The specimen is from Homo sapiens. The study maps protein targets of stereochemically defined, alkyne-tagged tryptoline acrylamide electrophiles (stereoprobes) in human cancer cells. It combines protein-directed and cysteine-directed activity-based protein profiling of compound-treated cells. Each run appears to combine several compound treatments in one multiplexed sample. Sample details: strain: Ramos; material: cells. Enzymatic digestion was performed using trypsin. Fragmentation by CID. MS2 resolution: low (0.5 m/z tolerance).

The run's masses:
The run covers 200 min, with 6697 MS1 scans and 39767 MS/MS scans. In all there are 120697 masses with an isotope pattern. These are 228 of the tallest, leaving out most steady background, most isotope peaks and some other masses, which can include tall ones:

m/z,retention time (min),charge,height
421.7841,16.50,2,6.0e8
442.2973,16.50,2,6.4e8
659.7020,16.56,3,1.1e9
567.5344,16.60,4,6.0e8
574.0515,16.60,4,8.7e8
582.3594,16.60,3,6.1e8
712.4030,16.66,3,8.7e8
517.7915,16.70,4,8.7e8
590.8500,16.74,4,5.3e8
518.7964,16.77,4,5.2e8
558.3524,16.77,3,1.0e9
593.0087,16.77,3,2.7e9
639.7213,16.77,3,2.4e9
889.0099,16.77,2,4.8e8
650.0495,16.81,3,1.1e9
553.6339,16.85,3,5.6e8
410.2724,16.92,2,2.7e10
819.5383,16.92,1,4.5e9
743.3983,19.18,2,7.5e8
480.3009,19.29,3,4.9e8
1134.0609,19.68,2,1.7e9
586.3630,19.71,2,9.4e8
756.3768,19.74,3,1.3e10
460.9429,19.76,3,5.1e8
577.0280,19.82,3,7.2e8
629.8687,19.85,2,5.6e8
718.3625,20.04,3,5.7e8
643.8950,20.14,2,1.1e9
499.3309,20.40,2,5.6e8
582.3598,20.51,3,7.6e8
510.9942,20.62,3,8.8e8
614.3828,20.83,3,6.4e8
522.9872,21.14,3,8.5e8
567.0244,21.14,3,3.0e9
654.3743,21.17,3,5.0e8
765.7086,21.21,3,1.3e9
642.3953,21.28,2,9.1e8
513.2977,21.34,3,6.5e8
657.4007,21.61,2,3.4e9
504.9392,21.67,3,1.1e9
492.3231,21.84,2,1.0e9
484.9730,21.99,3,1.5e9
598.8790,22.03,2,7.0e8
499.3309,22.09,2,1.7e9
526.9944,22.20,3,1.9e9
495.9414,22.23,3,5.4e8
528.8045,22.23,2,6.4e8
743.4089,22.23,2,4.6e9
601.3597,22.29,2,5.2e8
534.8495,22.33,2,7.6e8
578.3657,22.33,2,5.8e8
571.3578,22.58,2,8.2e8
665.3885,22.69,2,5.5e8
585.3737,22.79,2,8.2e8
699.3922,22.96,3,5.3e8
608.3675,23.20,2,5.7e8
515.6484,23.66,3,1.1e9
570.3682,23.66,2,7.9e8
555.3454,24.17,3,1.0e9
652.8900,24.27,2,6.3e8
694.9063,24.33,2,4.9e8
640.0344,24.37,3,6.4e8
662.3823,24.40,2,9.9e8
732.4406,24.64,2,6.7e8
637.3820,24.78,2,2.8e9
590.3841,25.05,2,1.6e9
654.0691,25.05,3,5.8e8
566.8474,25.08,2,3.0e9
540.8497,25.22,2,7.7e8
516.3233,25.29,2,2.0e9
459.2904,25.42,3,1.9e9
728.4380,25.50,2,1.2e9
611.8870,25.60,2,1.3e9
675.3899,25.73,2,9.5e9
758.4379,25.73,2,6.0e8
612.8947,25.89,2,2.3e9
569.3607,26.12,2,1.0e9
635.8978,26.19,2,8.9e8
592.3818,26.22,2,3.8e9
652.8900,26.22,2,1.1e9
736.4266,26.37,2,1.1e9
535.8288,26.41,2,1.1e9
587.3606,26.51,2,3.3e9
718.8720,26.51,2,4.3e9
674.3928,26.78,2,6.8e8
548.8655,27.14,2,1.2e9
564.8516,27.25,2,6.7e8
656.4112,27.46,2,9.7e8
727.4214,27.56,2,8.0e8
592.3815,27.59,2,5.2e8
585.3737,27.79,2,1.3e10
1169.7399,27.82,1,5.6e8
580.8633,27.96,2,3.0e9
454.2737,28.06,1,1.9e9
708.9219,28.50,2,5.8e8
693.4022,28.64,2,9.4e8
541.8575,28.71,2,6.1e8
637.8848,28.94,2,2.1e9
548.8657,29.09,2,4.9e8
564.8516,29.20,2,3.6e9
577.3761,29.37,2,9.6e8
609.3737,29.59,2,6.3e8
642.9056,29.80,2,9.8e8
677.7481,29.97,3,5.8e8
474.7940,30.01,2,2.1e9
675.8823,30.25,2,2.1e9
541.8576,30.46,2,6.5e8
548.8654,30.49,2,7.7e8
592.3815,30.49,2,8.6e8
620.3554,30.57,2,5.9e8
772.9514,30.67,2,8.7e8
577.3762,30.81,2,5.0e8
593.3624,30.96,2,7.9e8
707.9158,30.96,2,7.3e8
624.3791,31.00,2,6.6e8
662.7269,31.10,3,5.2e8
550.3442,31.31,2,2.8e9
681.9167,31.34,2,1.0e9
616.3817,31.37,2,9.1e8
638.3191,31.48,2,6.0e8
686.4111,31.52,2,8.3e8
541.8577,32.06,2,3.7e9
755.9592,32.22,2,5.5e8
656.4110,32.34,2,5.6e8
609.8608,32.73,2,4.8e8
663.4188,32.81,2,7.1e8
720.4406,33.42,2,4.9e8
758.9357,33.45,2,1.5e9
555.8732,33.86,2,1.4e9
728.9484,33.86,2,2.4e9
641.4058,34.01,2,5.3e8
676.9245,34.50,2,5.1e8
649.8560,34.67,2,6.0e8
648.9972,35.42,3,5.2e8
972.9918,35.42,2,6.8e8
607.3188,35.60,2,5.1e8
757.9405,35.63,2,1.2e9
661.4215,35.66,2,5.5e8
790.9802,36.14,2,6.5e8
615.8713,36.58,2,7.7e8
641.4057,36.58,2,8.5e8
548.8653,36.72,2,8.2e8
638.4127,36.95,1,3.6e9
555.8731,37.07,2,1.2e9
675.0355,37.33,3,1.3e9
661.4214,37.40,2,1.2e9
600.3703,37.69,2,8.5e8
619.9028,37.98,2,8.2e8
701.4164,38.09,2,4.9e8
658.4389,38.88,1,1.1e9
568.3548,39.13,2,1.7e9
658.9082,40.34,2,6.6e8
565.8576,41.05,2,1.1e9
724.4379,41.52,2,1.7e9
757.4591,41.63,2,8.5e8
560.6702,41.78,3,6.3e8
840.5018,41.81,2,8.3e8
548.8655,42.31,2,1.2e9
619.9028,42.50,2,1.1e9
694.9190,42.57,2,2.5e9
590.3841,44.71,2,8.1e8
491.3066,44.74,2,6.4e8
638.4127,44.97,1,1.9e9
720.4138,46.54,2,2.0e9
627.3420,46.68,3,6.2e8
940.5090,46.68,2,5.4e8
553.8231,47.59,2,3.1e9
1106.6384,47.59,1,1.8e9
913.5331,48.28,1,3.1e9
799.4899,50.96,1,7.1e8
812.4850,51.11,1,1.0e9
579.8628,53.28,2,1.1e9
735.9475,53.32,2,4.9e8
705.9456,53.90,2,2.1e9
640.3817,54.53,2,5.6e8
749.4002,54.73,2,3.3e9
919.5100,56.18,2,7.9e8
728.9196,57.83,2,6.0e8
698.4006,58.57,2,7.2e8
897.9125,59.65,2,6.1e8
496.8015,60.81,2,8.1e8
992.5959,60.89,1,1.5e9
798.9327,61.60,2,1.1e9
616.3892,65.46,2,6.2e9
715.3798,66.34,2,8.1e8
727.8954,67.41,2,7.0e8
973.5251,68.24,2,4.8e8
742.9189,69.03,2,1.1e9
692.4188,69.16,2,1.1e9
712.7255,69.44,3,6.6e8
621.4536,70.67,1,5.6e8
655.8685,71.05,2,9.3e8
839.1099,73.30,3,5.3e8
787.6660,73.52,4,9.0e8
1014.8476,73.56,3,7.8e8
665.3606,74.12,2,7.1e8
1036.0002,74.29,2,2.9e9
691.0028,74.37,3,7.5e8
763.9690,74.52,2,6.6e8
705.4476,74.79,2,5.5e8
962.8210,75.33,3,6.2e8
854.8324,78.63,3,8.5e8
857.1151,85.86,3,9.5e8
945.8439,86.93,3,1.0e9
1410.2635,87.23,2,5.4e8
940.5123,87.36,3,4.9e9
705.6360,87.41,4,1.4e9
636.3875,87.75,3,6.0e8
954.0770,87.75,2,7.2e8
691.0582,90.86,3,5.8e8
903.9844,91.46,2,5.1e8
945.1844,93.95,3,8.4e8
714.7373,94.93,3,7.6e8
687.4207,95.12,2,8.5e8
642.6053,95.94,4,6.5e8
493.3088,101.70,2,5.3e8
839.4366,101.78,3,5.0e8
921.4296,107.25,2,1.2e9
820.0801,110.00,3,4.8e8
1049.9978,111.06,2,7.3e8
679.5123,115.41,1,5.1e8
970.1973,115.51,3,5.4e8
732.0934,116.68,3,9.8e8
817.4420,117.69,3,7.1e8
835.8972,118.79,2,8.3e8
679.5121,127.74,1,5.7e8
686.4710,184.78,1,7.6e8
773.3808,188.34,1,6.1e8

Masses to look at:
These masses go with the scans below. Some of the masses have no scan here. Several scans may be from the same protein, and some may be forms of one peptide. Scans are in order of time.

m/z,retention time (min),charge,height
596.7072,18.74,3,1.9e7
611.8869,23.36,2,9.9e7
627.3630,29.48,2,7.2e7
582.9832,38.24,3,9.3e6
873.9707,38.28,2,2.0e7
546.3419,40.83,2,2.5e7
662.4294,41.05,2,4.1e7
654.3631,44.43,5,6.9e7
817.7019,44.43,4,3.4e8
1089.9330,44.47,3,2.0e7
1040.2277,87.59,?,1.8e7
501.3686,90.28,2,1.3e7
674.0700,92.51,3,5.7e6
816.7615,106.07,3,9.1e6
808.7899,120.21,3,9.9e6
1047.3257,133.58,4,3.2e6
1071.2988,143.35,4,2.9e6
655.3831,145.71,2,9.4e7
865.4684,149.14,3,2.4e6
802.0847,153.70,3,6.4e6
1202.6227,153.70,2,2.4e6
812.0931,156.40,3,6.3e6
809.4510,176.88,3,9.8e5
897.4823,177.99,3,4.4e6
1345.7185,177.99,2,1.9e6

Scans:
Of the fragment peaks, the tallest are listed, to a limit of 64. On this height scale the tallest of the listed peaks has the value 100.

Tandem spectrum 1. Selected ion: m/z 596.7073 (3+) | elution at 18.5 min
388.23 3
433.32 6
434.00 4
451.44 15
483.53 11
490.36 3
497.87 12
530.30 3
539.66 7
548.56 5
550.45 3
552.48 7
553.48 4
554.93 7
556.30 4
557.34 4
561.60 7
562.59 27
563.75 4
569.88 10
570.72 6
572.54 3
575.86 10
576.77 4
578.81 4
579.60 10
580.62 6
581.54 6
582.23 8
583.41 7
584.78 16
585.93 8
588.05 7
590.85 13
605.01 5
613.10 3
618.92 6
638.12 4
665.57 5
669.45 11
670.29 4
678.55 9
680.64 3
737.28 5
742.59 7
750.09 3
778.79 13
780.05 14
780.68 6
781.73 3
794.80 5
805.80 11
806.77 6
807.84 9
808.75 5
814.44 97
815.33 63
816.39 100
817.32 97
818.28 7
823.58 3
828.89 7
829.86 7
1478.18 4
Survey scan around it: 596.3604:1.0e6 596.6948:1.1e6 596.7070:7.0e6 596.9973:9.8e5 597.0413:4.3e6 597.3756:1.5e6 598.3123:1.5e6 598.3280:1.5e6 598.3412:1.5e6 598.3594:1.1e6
Annotation:
562.59	b4++
451.44	y1
590.85	prec-H2O+++
497.87	b3++
669.45	b6++ or y6-H2O++
678.55	y6++
552.48	y2
618.92	b5++
665.57	y3
Peptide: [+304.2071]-QK[+304.2071]EEITK[+304.2071] [favoured]; or [+304.2071]-QEK[+304.2071]EITK[+304.2071] [outside chance]
Another sequence also explains some of the peaks.
Protein: Coiled-coil domain-containing protein 22 (CCDC22, O60826), if the peptide is right

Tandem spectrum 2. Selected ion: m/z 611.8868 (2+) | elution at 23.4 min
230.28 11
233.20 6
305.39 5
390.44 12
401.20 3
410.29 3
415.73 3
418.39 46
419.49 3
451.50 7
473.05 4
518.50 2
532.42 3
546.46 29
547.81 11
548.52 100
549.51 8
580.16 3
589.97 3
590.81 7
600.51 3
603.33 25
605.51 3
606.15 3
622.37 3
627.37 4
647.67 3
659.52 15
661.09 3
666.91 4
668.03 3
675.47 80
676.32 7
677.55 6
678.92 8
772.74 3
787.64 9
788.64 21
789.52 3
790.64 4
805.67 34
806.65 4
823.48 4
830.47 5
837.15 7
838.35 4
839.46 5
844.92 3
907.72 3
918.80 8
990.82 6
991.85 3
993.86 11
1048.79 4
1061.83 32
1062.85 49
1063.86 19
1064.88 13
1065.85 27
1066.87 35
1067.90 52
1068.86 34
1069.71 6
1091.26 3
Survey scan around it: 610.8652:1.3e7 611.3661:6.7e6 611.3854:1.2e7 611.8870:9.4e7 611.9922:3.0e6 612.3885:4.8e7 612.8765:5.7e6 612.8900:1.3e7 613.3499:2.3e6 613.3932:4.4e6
Annotation: no assignments
Peptide: unknown

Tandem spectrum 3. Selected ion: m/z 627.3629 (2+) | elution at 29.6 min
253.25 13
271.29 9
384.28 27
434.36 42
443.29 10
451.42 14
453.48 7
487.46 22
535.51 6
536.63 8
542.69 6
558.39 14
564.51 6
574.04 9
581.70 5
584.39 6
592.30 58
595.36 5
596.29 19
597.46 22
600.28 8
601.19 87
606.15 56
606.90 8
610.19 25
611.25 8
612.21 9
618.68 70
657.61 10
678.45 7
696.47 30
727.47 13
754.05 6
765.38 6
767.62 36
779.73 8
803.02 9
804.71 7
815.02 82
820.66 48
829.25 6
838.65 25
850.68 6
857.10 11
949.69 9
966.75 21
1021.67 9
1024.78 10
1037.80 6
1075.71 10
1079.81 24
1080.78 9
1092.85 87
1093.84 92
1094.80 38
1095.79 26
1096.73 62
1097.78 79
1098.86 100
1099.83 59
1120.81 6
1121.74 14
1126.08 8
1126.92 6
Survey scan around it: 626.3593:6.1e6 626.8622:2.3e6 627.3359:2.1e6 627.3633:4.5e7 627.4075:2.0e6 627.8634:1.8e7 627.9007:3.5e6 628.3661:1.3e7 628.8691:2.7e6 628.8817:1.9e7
Annotation:
618.68	prec-H2O++
820.66	y7
434.36	b1
767.62	b4
696.47	b3
838.65	b5
1079.81	b7
597.46	b2
487.46	y4
966.75	b6
558.39	y5
657.61	y6
1080.78	b7 isotope
949.69	b6-NH3
678.45	b3-H2O
Peptide: [+304.2071]-EYVAAQLR [secure]
Protein: Scaffold attachment factor B2 (SAFB2, Q14151)

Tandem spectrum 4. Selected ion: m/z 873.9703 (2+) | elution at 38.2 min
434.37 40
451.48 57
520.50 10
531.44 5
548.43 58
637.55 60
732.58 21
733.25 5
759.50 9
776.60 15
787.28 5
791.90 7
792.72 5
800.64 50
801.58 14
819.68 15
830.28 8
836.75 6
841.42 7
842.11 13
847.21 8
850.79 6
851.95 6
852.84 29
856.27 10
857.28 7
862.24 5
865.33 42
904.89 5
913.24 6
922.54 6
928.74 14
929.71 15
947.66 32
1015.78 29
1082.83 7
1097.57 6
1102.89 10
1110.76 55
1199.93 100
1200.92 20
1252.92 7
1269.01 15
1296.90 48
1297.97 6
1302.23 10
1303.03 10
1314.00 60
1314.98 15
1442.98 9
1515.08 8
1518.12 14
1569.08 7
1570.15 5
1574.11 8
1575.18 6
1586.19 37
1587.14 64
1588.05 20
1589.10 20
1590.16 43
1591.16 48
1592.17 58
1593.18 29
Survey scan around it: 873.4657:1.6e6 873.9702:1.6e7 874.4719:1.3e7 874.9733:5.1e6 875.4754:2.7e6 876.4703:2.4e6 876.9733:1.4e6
Annotation:
1199.93	y7
637.55	y2
1314.00	y8
548.43	b2
451.48	y1
1110.76	b7
800.64	y3
1296.90	b8
865.33	prec-H2O++
434.37	b1
947.66	b6
1015.78	y5
732.58	b4
1200.92	y7 isotope
819.68	b5
929.71	b6-H2O
1314.98	y8 isotope
928.74	y4
1102.89	y6
520.50	a2
1297.97	b8 isotope
531.44	b2-NH3
Peptide: [+304.2071]-ENPSSQYWK[+304.2071] [secure]
Protein: Geminin (GMNN, O75496)

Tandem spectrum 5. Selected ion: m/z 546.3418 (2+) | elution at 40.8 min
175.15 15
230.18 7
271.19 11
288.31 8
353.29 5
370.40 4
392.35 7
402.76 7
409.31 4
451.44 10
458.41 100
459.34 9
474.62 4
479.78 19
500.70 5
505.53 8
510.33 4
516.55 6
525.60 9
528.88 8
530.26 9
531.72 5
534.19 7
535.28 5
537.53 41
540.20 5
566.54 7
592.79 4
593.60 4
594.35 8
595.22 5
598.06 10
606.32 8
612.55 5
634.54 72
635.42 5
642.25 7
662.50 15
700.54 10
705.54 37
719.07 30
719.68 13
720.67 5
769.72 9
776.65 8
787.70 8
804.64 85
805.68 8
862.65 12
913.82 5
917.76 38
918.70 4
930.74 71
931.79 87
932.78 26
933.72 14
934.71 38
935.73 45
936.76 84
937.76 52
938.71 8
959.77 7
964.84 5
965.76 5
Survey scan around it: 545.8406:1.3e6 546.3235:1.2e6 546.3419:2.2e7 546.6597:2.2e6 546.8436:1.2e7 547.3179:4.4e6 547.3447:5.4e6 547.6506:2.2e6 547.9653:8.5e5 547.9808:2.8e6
Annotation:
458.41	y4
804.64	b5
634.54	b3
537.53	prec-H2O++
917.76	b6
705.54	b4
175.15	y1
271.19	y2-NH3
700.54	y6
459.34	y4 isotope
288.31	y2
505.53	b2
805.68	b5 isotope
392.35	b1
635.42	b3 isotope
918.70	b6 isotope
370.40	y3-NH3
Peptide: [+304.2071]-SLEAVIR [probable]
Protein: Histone deacetylase 7 (HDAC7, Q8WUI4)

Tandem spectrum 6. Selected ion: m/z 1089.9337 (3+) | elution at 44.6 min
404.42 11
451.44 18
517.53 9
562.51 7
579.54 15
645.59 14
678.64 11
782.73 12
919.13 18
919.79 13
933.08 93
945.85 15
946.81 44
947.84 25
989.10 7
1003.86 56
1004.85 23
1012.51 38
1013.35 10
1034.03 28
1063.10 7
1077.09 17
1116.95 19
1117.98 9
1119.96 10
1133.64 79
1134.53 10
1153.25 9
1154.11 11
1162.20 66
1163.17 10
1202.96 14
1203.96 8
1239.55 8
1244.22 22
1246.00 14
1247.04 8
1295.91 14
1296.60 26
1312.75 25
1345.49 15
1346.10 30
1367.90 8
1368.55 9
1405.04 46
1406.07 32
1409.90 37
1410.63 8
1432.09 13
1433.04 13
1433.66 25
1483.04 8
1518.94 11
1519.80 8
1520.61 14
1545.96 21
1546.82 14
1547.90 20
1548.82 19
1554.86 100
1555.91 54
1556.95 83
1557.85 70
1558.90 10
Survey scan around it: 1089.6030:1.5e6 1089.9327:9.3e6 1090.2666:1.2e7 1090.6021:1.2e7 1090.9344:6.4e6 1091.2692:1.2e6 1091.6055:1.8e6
Annotation:
1003.86	y7
1405.04	b9
946.81	y6
1012.51	b12++
1406.07	b9 isotope
1034.03	y14++
1004.85	y7 isotope
1116.95	y8
451.44	y1
919.13	b10++
579.54	y2
1345.49	b19++
945.85	b5
645.59	b3 or b8++
1202.96	b7
1246.00	y9
1295.91	b18++
1433.04	y20++
1432.09	y11
782.73	b4
678.64	y3
404.42	b1
517.53	b2
1117.98	y8 isotope
1203.96	b7 isotope
1247.04	y9 isotope
562.51	y2-NH3
Peptide: [+304.2071]-VLQHYQESDK[+304.2071]GEELGPGNVQK[+304.2071] [secure]
Protein: Mitochondrial carrier homolog 2 (MTCH2, Q9Y6C9)

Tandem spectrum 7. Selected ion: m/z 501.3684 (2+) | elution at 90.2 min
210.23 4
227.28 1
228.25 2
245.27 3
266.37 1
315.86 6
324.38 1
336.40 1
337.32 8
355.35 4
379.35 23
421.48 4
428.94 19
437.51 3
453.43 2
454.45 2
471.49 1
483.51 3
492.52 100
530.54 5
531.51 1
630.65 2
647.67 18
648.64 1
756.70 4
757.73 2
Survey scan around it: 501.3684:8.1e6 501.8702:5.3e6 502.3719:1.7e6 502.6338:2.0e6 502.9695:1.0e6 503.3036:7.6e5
Annotation: no assignments
Peptide: no confident match

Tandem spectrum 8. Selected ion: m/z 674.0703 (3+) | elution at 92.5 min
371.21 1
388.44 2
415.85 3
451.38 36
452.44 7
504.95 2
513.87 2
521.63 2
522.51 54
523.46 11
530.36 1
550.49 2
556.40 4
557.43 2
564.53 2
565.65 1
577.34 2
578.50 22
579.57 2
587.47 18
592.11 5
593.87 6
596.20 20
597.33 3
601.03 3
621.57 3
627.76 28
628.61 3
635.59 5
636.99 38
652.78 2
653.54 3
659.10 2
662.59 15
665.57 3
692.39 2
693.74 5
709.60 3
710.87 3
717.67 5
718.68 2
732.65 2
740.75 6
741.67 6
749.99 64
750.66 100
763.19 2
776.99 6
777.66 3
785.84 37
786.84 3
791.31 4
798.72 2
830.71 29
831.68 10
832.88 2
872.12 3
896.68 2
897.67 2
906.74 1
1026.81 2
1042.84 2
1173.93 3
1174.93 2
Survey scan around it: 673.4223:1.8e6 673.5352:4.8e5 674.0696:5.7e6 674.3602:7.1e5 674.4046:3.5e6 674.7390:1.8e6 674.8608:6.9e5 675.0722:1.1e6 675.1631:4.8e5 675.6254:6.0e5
Annotation:
749.99	b12++
522.51	y2
785.84	b13++
451.38	y1
830.71	b5
627.76	b10-H2O++
596.20	y9++
523.46	y2 isotope
831.68	b5 isotope
452.44	y1 isotope
717.67	b4
693.74	b11++
635.59	y3
601.03	b9++
652.78	y10++
718.68	b4 isotope
Peptide: [+304.2071]-AVELLPDGTANLAK[+304.2071] [probable]
Protein: Coiled-coil domain-containing protein 22 (CCDC22, O60826)

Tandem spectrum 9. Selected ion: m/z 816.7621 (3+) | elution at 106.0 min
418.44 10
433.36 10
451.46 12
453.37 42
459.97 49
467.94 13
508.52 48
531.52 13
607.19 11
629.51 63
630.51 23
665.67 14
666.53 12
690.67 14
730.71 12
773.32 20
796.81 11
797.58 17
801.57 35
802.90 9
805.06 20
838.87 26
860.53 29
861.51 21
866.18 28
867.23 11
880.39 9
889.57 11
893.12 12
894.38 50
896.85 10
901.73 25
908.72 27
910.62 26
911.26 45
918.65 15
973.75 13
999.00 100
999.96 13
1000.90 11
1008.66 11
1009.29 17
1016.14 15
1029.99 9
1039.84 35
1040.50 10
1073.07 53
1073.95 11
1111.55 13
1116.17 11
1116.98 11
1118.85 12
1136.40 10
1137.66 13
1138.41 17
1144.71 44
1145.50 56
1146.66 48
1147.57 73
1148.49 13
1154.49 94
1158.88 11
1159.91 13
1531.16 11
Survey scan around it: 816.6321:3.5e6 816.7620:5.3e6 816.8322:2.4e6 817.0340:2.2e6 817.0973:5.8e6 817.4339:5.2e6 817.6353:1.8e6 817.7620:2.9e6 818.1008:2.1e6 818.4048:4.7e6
Annotation:
999.00	b15++
459.97	y7++
453.37	y3
860.53	b5
918.65	y7
1137.66	b17++
730.71	y12++
1008.66	y17++
433.36	b1
880.39	y15++
Peptide: [+304.2071]-QAWLGEEVLAEPRPDMFR [secure]
Protein: Regulator of G-protein signaling 14 (RGS14, O43566)

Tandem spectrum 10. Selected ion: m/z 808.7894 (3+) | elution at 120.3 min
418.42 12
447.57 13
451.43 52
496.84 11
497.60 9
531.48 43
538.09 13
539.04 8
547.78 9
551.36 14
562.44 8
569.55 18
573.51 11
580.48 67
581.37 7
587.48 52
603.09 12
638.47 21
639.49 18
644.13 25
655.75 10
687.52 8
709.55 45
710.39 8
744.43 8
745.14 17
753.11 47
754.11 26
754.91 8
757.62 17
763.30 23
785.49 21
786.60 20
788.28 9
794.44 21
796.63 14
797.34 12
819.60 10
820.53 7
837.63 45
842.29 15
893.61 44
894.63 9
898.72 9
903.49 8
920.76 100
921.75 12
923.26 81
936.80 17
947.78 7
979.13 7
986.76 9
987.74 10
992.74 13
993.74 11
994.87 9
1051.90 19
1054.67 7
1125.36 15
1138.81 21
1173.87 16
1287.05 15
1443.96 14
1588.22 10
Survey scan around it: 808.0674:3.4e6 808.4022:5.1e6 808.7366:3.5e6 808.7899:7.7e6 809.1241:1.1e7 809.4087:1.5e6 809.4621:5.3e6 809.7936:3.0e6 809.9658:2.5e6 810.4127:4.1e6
Annotation:
920.76	b5
923.26	b14++
580.48	y2
587.48	b8++
451.43	y1
753.11	y11++
837.63	y4
709.55	y3
531.48	b2
644.13	b9++
1138.81	y7
757.62	b4
745.14	b11++
936.80	y5
1173.87	b8
1287.05	b9
538.09	b7++
921.75	b5 isotope
418.42	b1
819.60	y4-H2O
987.74	b15++
687.52	b10++
710.39	y3 isotope
562.44	y2-H2O
947.78	y14++
581.37	y2 isotope
Peptide: [+304.2071]-LLPEYPGVLSDVQEEK[+304.2071] [secure]
Protein: Dihydrofolate reductase (DHFR, P00374)

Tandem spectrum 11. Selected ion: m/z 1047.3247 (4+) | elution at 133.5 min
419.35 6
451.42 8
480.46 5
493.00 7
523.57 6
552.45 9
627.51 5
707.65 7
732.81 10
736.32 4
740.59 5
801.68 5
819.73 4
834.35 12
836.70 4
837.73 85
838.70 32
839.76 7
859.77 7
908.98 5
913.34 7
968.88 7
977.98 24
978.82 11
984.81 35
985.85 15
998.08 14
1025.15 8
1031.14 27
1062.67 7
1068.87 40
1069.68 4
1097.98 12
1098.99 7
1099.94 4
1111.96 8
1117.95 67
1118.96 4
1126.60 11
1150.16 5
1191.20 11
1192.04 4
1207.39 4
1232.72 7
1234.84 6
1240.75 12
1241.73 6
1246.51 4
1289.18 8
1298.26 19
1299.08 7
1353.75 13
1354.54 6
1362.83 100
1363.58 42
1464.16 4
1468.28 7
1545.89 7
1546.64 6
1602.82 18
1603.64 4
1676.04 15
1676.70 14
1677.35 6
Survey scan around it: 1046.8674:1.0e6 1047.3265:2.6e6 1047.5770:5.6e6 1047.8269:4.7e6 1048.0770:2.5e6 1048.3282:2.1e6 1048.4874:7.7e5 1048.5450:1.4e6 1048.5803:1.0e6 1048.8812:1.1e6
Annotation:
837.73	y5
1068.87	y17++
984.81	y6
838.70	y5 isotope
977.98	b16++
985.85	y6 isotope
834.35	b13++
1097.98	y7
1126.60	b19++
732.81	y11++
552.45	y2
451.42	y1
493.00	y6++
913.34	b15++
707.65	b10++
1098.99	y7 isotope
523.57	b6++
740.59	y4
819.73	y5-H2O
736.32	b11++
1464.16	y11
Peptide: NQQLK[+304.2071]EPEAAGPVGTEPTVETLEPLGVLFPSTTK[+304.2071] [secure]
Protein: DNA-directed RNA polymerase I subunit RPA34 (POLR1G, O15446)

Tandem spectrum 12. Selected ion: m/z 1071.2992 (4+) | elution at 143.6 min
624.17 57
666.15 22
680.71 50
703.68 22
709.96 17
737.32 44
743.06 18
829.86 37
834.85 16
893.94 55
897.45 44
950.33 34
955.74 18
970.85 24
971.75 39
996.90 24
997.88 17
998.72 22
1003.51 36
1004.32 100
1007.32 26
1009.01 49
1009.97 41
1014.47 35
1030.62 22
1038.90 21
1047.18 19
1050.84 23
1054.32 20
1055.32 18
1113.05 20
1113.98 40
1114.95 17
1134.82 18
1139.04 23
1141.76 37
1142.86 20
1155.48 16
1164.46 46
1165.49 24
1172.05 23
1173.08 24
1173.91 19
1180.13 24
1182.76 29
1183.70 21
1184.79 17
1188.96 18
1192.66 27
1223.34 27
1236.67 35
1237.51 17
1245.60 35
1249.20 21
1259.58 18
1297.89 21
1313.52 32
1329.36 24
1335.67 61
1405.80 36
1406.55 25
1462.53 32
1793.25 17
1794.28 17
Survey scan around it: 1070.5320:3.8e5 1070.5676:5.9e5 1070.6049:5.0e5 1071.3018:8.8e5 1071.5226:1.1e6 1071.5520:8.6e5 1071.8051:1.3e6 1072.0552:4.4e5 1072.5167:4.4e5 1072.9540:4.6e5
Annotation:
1004.32	y19++
624.17	b8++
893.94	b13++
680.71	b9++
737.32	b10++
829.86	b12++
1141.76	y11
1236.67	b19-H2O++ or y12-H2O
1245.60	b19++
1313.52	b33+++
1223.34	b30+++
1180.13	b18-H2O++
1142.86	y11 isotope
1188.96	b18++
Peptide: [+304.2071]-GILDYN[+0.9840]HEILGQQINDFTLPDVNLIGEHSDAAELGR [favoured]; or [+304.2071]-GILDYNHEILGQQINDFTLPDVN[+0.9840]LIGEHSDAAELGR [outside chance]; or [+304.2071]-GILDYNHEILGQ[+0.9840]QINDFTLPDVNLIGEHSDAAELGR [outside chance]
Same sequence; the site is what is uncertain.
Protein: Protein Hook homolog 3 (HOOK3, Q86VS8), if the peptide is right

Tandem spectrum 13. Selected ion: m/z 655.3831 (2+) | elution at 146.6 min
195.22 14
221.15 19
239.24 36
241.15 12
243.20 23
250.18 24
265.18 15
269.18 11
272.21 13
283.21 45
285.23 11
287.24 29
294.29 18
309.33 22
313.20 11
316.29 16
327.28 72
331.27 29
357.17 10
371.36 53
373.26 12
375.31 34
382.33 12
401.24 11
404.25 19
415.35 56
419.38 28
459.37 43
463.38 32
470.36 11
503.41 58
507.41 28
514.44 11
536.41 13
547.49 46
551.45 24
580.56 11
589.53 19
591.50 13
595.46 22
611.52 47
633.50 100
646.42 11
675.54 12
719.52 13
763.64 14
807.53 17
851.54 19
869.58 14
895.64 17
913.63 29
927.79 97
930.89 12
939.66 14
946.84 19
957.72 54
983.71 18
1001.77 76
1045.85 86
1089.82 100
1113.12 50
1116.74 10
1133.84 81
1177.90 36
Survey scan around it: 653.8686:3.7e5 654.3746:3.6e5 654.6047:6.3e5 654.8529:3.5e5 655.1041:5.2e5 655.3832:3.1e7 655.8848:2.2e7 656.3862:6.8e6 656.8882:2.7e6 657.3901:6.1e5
Annotation: no assignments
Peptide: unidentified

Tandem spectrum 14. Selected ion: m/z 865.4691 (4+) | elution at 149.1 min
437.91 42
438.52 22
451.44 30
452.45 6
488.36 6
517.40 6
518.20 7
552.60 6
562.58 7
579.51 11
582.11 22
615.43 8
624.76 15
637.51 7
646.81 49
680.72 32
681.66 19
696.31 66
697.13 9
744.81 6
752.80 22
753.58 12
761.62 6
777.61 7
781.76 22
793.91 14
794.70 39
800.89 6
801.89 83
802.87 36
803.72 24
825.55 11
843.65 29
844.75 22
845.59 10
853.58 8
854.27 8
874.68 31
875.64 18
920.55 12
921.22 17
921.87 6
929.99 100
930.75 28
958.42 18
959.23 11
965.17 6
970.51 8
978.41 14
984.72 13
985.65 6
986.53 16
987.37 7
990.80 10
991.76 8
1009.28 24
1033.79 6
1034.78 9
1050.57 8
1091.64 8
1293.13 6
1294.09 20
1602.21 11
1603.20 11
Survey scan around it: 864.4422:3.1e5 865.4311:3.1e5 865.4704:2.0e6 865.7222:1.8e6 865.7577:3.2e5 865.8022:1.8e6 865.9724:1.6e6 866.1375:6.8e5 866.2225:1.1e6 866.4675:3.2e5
Annotation:
801.89	b11++
437.91	y5++ or b5++
680.72	y3
874.68	y5 or b5
451.44	y1
781.76	y12++
978.41	b15++
920.55	y15-H2O++
1603.20	b11 isotope
1602.21	b11
777.61	y4
452.45	y1 isotope
488.36	y6++
761.62	b4
552.60	y2
Peptide: [+304.2071]-EDLVLPEFLQLPAQGPSSEETPPQTK[+304.2071] [secure]
Protein: Regulator of G-protein signaling 14 (RGS14, O43566)

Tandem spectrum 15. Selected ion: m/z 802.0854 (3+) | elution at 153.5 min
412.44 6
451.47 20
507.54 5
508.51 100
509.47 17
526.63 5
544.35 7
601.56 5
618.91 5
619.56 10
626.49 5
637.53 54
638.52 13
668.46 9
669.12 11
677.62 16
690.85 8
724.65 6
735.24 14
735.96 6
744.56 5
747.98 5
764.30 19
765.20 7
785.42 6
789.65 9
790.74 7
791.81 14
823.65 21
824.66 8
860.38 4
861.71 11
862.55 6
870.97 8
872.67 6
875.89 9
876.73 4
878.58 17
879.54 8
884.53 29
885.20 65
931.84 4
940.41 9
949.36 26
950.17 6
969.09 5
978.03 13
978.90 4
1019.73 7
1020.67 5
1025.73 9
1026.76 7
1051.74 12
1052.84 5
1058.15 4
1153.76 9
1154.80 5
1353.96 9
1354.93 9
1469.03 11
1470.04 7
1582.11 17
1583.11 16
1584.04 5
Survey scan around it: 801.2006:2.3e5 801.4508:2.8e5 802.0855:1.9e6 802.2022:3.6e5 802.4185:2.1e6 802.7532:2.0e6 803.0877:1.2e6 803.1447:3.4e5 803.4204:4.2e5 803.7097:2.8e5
Annotation:
508.51	y2
637.53	y3
884.53	b15++
949.36	b16++
823.65	y4
451.47	y1
764.30	y10++
878.58	b8
509.47	y2 isotope
677.62	b12++
735.24	b13++
791.81	b14++
638.52	y3 isotope
1051.74	y6
619.56	y3-H2O
1354.93	b12 isotope
1353.96	b12
1153.76	b10
875.89	b15-H2O++
668.46	b12-H2O++
1025.73	b9
690.85	y9++
824.66	y4 isotope
879.54	b8 isotope
1026.76	b9 isotope
412.44	y4++
526.63	y6++
1052.84	y6 isotope
626.49	y8++
1154.80	b10 isotope
Peptide: YGINTTDIFQTVDLWEGK[+304.2071] [secure]
Protein: Transgelin-2 (TAGLN2, P37802)

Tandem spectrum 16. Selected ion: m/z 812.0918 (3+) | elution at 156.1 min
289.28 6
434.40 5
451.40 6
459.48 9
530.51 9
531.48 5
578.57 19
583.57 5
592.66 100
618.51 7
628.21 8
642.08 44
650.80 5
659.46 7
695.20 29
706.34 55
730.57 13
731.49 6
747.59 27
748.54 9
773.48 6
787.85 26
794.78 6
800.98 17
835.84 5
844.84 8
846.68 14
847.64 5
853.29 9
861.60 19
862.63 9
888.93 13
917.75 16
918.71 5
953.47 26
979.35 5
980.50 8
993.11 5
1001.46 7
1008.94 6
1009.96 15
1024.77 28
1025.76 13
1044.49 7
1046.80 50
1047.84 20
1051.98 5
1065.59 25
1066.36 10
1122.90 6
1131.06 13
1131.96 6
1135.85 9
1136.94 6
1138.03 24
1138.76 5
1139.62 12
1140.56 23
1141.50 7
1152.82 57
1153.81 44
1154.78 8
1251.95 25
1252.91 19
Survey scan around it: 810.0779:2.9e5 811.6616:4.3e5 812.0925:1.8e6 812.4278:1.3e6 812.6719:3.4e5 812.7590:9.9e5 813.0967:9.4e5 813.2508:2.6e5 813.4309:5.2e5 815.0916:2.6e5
Annotation:
592.66	b8++
1152.82	y9
706.34	b10++
1046.80	b7
1153.81	y9 isotope
642.08	b9++
695.20	y11++
1024.77	y8
747.59	b4
787.85	b11++
953.47	b14++
1251.95	y10
1047.84	b7 isotope
1252.91	y10 isotope
861.60	y7
917.75	b6
1009.96	b15++
846.68	b5
1025.76	y8 isotope
888.93	b13++
1131.06	b17++
730.57	y6
459.48	b6++
530.51	y4
862.63	y7 isotope
748.54	b4 isotope
853.29	b12++
844.84	y14++
659.46	y5
618.51	b3
731.49	y6 isotope
918.71	b6 isotope
847.64	b5 isotope
434.40	b1
Peptide: [+304.2071]-ELAEVAEHVQYMAELIER [secure]
Protein: Geminin (GMNN, O75496)

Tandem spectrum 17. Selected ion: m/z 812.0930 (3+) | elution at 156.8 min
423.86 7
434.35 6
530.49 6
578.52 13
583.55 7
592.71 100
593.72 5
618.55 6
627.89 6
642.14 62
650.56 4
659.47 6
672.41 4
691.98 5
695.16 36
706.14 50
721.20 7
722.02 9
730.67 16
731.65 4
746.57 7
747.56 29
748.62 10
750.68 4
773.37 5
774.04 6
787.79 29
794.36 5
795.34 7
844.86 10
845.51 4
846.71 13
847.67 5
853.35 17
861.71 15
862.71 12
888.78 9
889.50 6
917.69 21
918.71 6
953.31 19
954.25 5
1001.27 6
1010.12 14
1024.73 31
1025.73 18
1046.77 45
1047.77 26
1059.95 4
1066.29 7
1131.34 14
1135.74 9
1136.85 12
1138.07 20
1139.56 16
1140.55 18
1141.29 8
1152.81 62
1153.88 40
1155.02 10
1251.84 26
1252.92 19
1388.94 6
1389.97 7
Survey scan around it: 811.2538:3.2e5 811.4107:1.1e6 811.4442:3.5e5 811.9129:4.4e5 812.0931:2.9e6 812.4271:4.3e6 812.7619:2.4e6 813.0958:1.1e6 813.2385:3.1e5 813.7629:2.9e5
Same precursor as scan 16. The peaks in common include scan 16's y5, y6, y7, y8, y9, y10, y11++ and y14++.
Annotation:
592.71	b8++
642.14	b9++
1152.81	y9
706.14	b10++
1046.77	b7
1153.88	y9 isotope
695.16	y11++
1024.73	y8
787.79	b11++
747.56	b4
1047.77	b7 isotope
1251.84	y10
917.69	b6
953.31	b14++
1252.92	y10 isotope
1025.73	y8 isotope
853.35	b12++
730.67	y6
861.71	y7
846.71	b5
844.86	y14++
748.62	b4 isotope
888.78	b13++
1135.74	y9-NH3
795.34	y13++
1066.29	b16++
434.35	b1
1388.94	y11
659.47	y5
918.71	b6 isotope
530.49	y4
618.55	b3
847.67	b5 isotope
750.68	y12-H2O++
731.65	y6 isotope
Peptide: [+304.2071]-ELAEVAEHVQYMAELIER [secure]
Protein: Geminin (GMNN, O75496)

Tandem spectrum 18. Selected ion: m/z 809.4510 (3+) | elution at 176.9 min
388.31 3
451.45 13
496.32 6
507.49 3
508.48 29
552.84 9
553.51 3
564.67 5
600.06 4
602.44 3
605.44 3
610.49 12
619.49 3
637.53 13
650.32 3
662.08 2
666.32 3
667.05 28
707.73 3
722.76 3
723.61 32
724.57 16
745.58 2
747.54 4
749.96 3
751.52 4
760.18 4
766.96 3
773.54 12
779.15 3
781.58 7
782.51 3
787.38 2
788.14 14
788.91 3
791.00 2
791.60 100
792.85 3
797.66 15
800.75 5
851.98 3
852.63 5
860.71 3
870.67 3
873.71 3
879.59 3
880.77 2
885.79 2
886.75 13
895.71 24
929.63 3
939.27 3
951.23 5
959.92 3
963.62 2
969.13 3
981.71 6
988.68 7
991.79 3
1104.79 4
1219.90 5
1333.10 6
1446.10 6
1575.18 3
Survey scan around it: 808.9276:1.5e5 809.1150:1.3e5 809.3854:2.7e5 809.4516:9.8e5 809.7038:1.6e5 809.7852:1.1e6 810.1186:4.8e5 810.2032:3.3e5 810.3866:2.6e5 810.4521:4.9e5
Annotation:
723.61	b10++
508.48	y2
667.05	b9++
895.71	b13++
724.57	y4
788.14	b11++
451.45	y1
637.53	y3
886.75	b13-H2O++
610.49	b8++
552.84	b7++
988.68	b15++
1446.10	b10
981.71	y6
951.23	b14-H2O++
852.63	y5
1219.90	b8
1104.79	b7
860.71	b5
991.79	b6
619.49	y3-H2O
779.15	b11-H2O++
662.08	y9++
Peptide: [+304.2071]-AIIEEMLDLLEQSEGK[+304.2071] [secure]
Protein: Pyroglutamyl-peptidase 1 (PGPEP1, Q9NXJ5)

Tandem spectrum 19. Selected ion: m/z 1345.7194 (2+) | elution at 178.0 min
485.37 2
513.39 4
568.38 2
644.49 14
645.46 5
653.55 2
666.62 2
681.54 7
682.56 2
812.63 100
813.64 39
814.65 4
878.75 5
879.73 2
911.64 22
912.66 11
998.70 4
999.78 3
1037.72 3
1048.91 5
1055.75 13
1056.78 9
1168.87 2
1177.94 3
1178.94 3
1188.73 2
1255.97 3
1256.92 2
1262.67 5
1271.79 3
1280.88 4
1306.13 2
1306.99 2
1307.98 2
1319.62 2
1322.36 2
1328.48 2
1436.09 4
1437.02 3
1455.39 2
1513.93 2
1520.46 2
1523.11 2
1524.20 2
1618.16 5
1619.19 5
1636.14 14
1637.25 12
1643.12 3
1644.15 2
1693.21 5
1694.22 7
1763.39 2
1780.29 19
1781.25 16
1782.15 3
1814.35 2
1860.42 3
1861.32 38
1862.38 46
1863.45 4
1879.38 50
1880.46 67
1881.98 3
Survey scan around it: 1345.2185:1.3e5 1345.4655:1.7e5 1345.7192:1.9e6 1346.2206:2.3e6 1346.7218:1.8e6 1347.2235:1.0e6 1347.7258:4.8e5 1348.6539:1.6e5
Annotation:
812.63	y8
1880.46	b15 isotope
1879.38	b15
1862.38	b15-H2O isotope
813.64	y8 isotope
1861.32	b15-H2O
911.64	y9
1780.29	b14
1781.25	b14 isotope
644.49	y6
1636.14	b12
1055.75	y11
1637.25	b12 isotope
912.66	y9 isotope
1056.78	y11 isotope
645.46	y6 isotope
1619.19	b12-H2O isotope
1618.16	b12-H2O
878.75	b5
1693.21	b13
1048.91	b7
998.70	y10
1436.09	b10
1177.94	b8
1437.02	b10 isotope
1037.72	y11-H2O
1178.94	b8 isotope
999.78	y10 isotope
1255.97	y13
1643.12	y16
1523.11	b11
1644.15	y16 isotope
1306.99	b9
1256.92	y13 isotope
879.73	b5 isotope
1524.20	b11 isotope
666.62	b3
1307.98	b9 isotope
Peptide: [+304.2071]-FVDVLGLEEESLGSVPAPAC[+57.0215]ALL [secure]
Protein: Ubiquitin carboxyl-terminal hydrolase isozyme L1 (UCHL1, P09936)

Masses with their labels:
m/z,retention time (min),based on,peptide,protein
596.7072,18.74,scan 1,[+304.2071]-QK[+304.2071]EEITK[+304.2071] (uncertain),"CCDC22, if the peptide is right"
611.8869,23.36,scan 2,unknown,-
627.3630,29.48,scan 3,[+304.2071]-EYVAAQLR,SAFB2
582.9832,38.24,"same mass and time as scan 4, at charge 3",[+304.2071]-ENPSSQYWK[+304.2071],GMNN
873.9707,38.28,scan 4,[+304.2071]-ENPSSQYWK[+304.2071],GMNN
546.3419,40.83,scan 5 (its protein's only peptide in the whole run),[+304.2071]-SLEAVIR,HDAC7 (rests on one peptide)
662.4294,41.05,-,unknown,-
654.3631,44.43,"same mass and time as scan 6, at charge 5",[+304.2071]-VLQHYQESDK[+304.2071]GEELGPGNVQK[+304.2071],MTCH2
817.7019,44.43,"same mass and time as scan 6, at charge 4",[+304.2071]-VLQHYQESDK[+304.2071]GEELGPGNVQK[+304.2071],MTCH2
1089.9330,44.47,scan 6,[+304.2071]-VLQHYQESDK[+304.2071]GEELGPGNVQK[+304.2071],MTCH2
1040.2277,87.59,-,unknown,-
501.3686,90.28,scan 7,unknown,-
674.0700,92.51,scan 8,[+304.2071]-AVELLPDGTANLAK[+304.2071],CCDC22
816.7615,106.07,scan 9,[+304.2071]-QAWLGEEVLAEPRPDMFR,RGS14
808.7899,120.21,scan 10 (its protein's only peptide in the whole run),[+304.2071]-LLPEYPGVLSDVQEEK[+304.2071],DHFR (rests on one peptide)
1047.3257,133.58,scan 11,NQQLK[+304.2071]EPEAAGPVGTEPTVETLEPLGVLFPSTTK[+304.2071],POLR1G
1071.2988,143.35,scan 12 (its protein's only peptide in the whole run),[+304.2071]-GILDYN[+0.9840]HEILGQQINDFTLPDVNLIGEHSDAAELGR (uncertain),"HOOK3, if the peptide is right (rests on one peptide)"
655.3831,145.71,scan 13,unknown,-
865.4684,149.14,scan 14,[+304.2071]-EDLVLPEFLQLPAQGPSSEETPPQTK[+304.2071],RGS14
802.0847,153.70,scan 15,YGINTTDIFQTVDLWEGK[+304.2071],TAGLN2
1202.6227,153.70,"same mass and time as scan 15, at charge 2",YGINTTDIFQTVDLWEGK[+304.2071],TAGLN2
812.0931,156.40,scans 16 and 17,[+304.2071]-ELAEVAEHVQYMAELIER,GMNN
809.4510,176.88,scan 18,[+304.2071]-AIIEEMLDLLEQSEGK[+304.2071],PGPEP1
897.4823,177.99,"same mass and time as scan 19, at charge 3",[+304.2071]-FVDVLGLEEESLGSVPAPAC[+57.0215]ALL,UCHL1
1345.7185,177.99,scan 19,[+304.2071]-FVDVLGLEEESLGSVPAPAC[+57.0215]ALL,UCHL1

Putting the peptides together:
- Scans 4, 16 and 17: 2 peptides of Geminin (GMNN, O75496). These scans cover residues 92-100 and 140-157 of its 209 residues.
- Scans 9 and 14: 2 peptides of Regulator of G-protein signaling 14 (RGS14, O43566). These scans cover residues 139-156 and 523-548 of its 566 residues.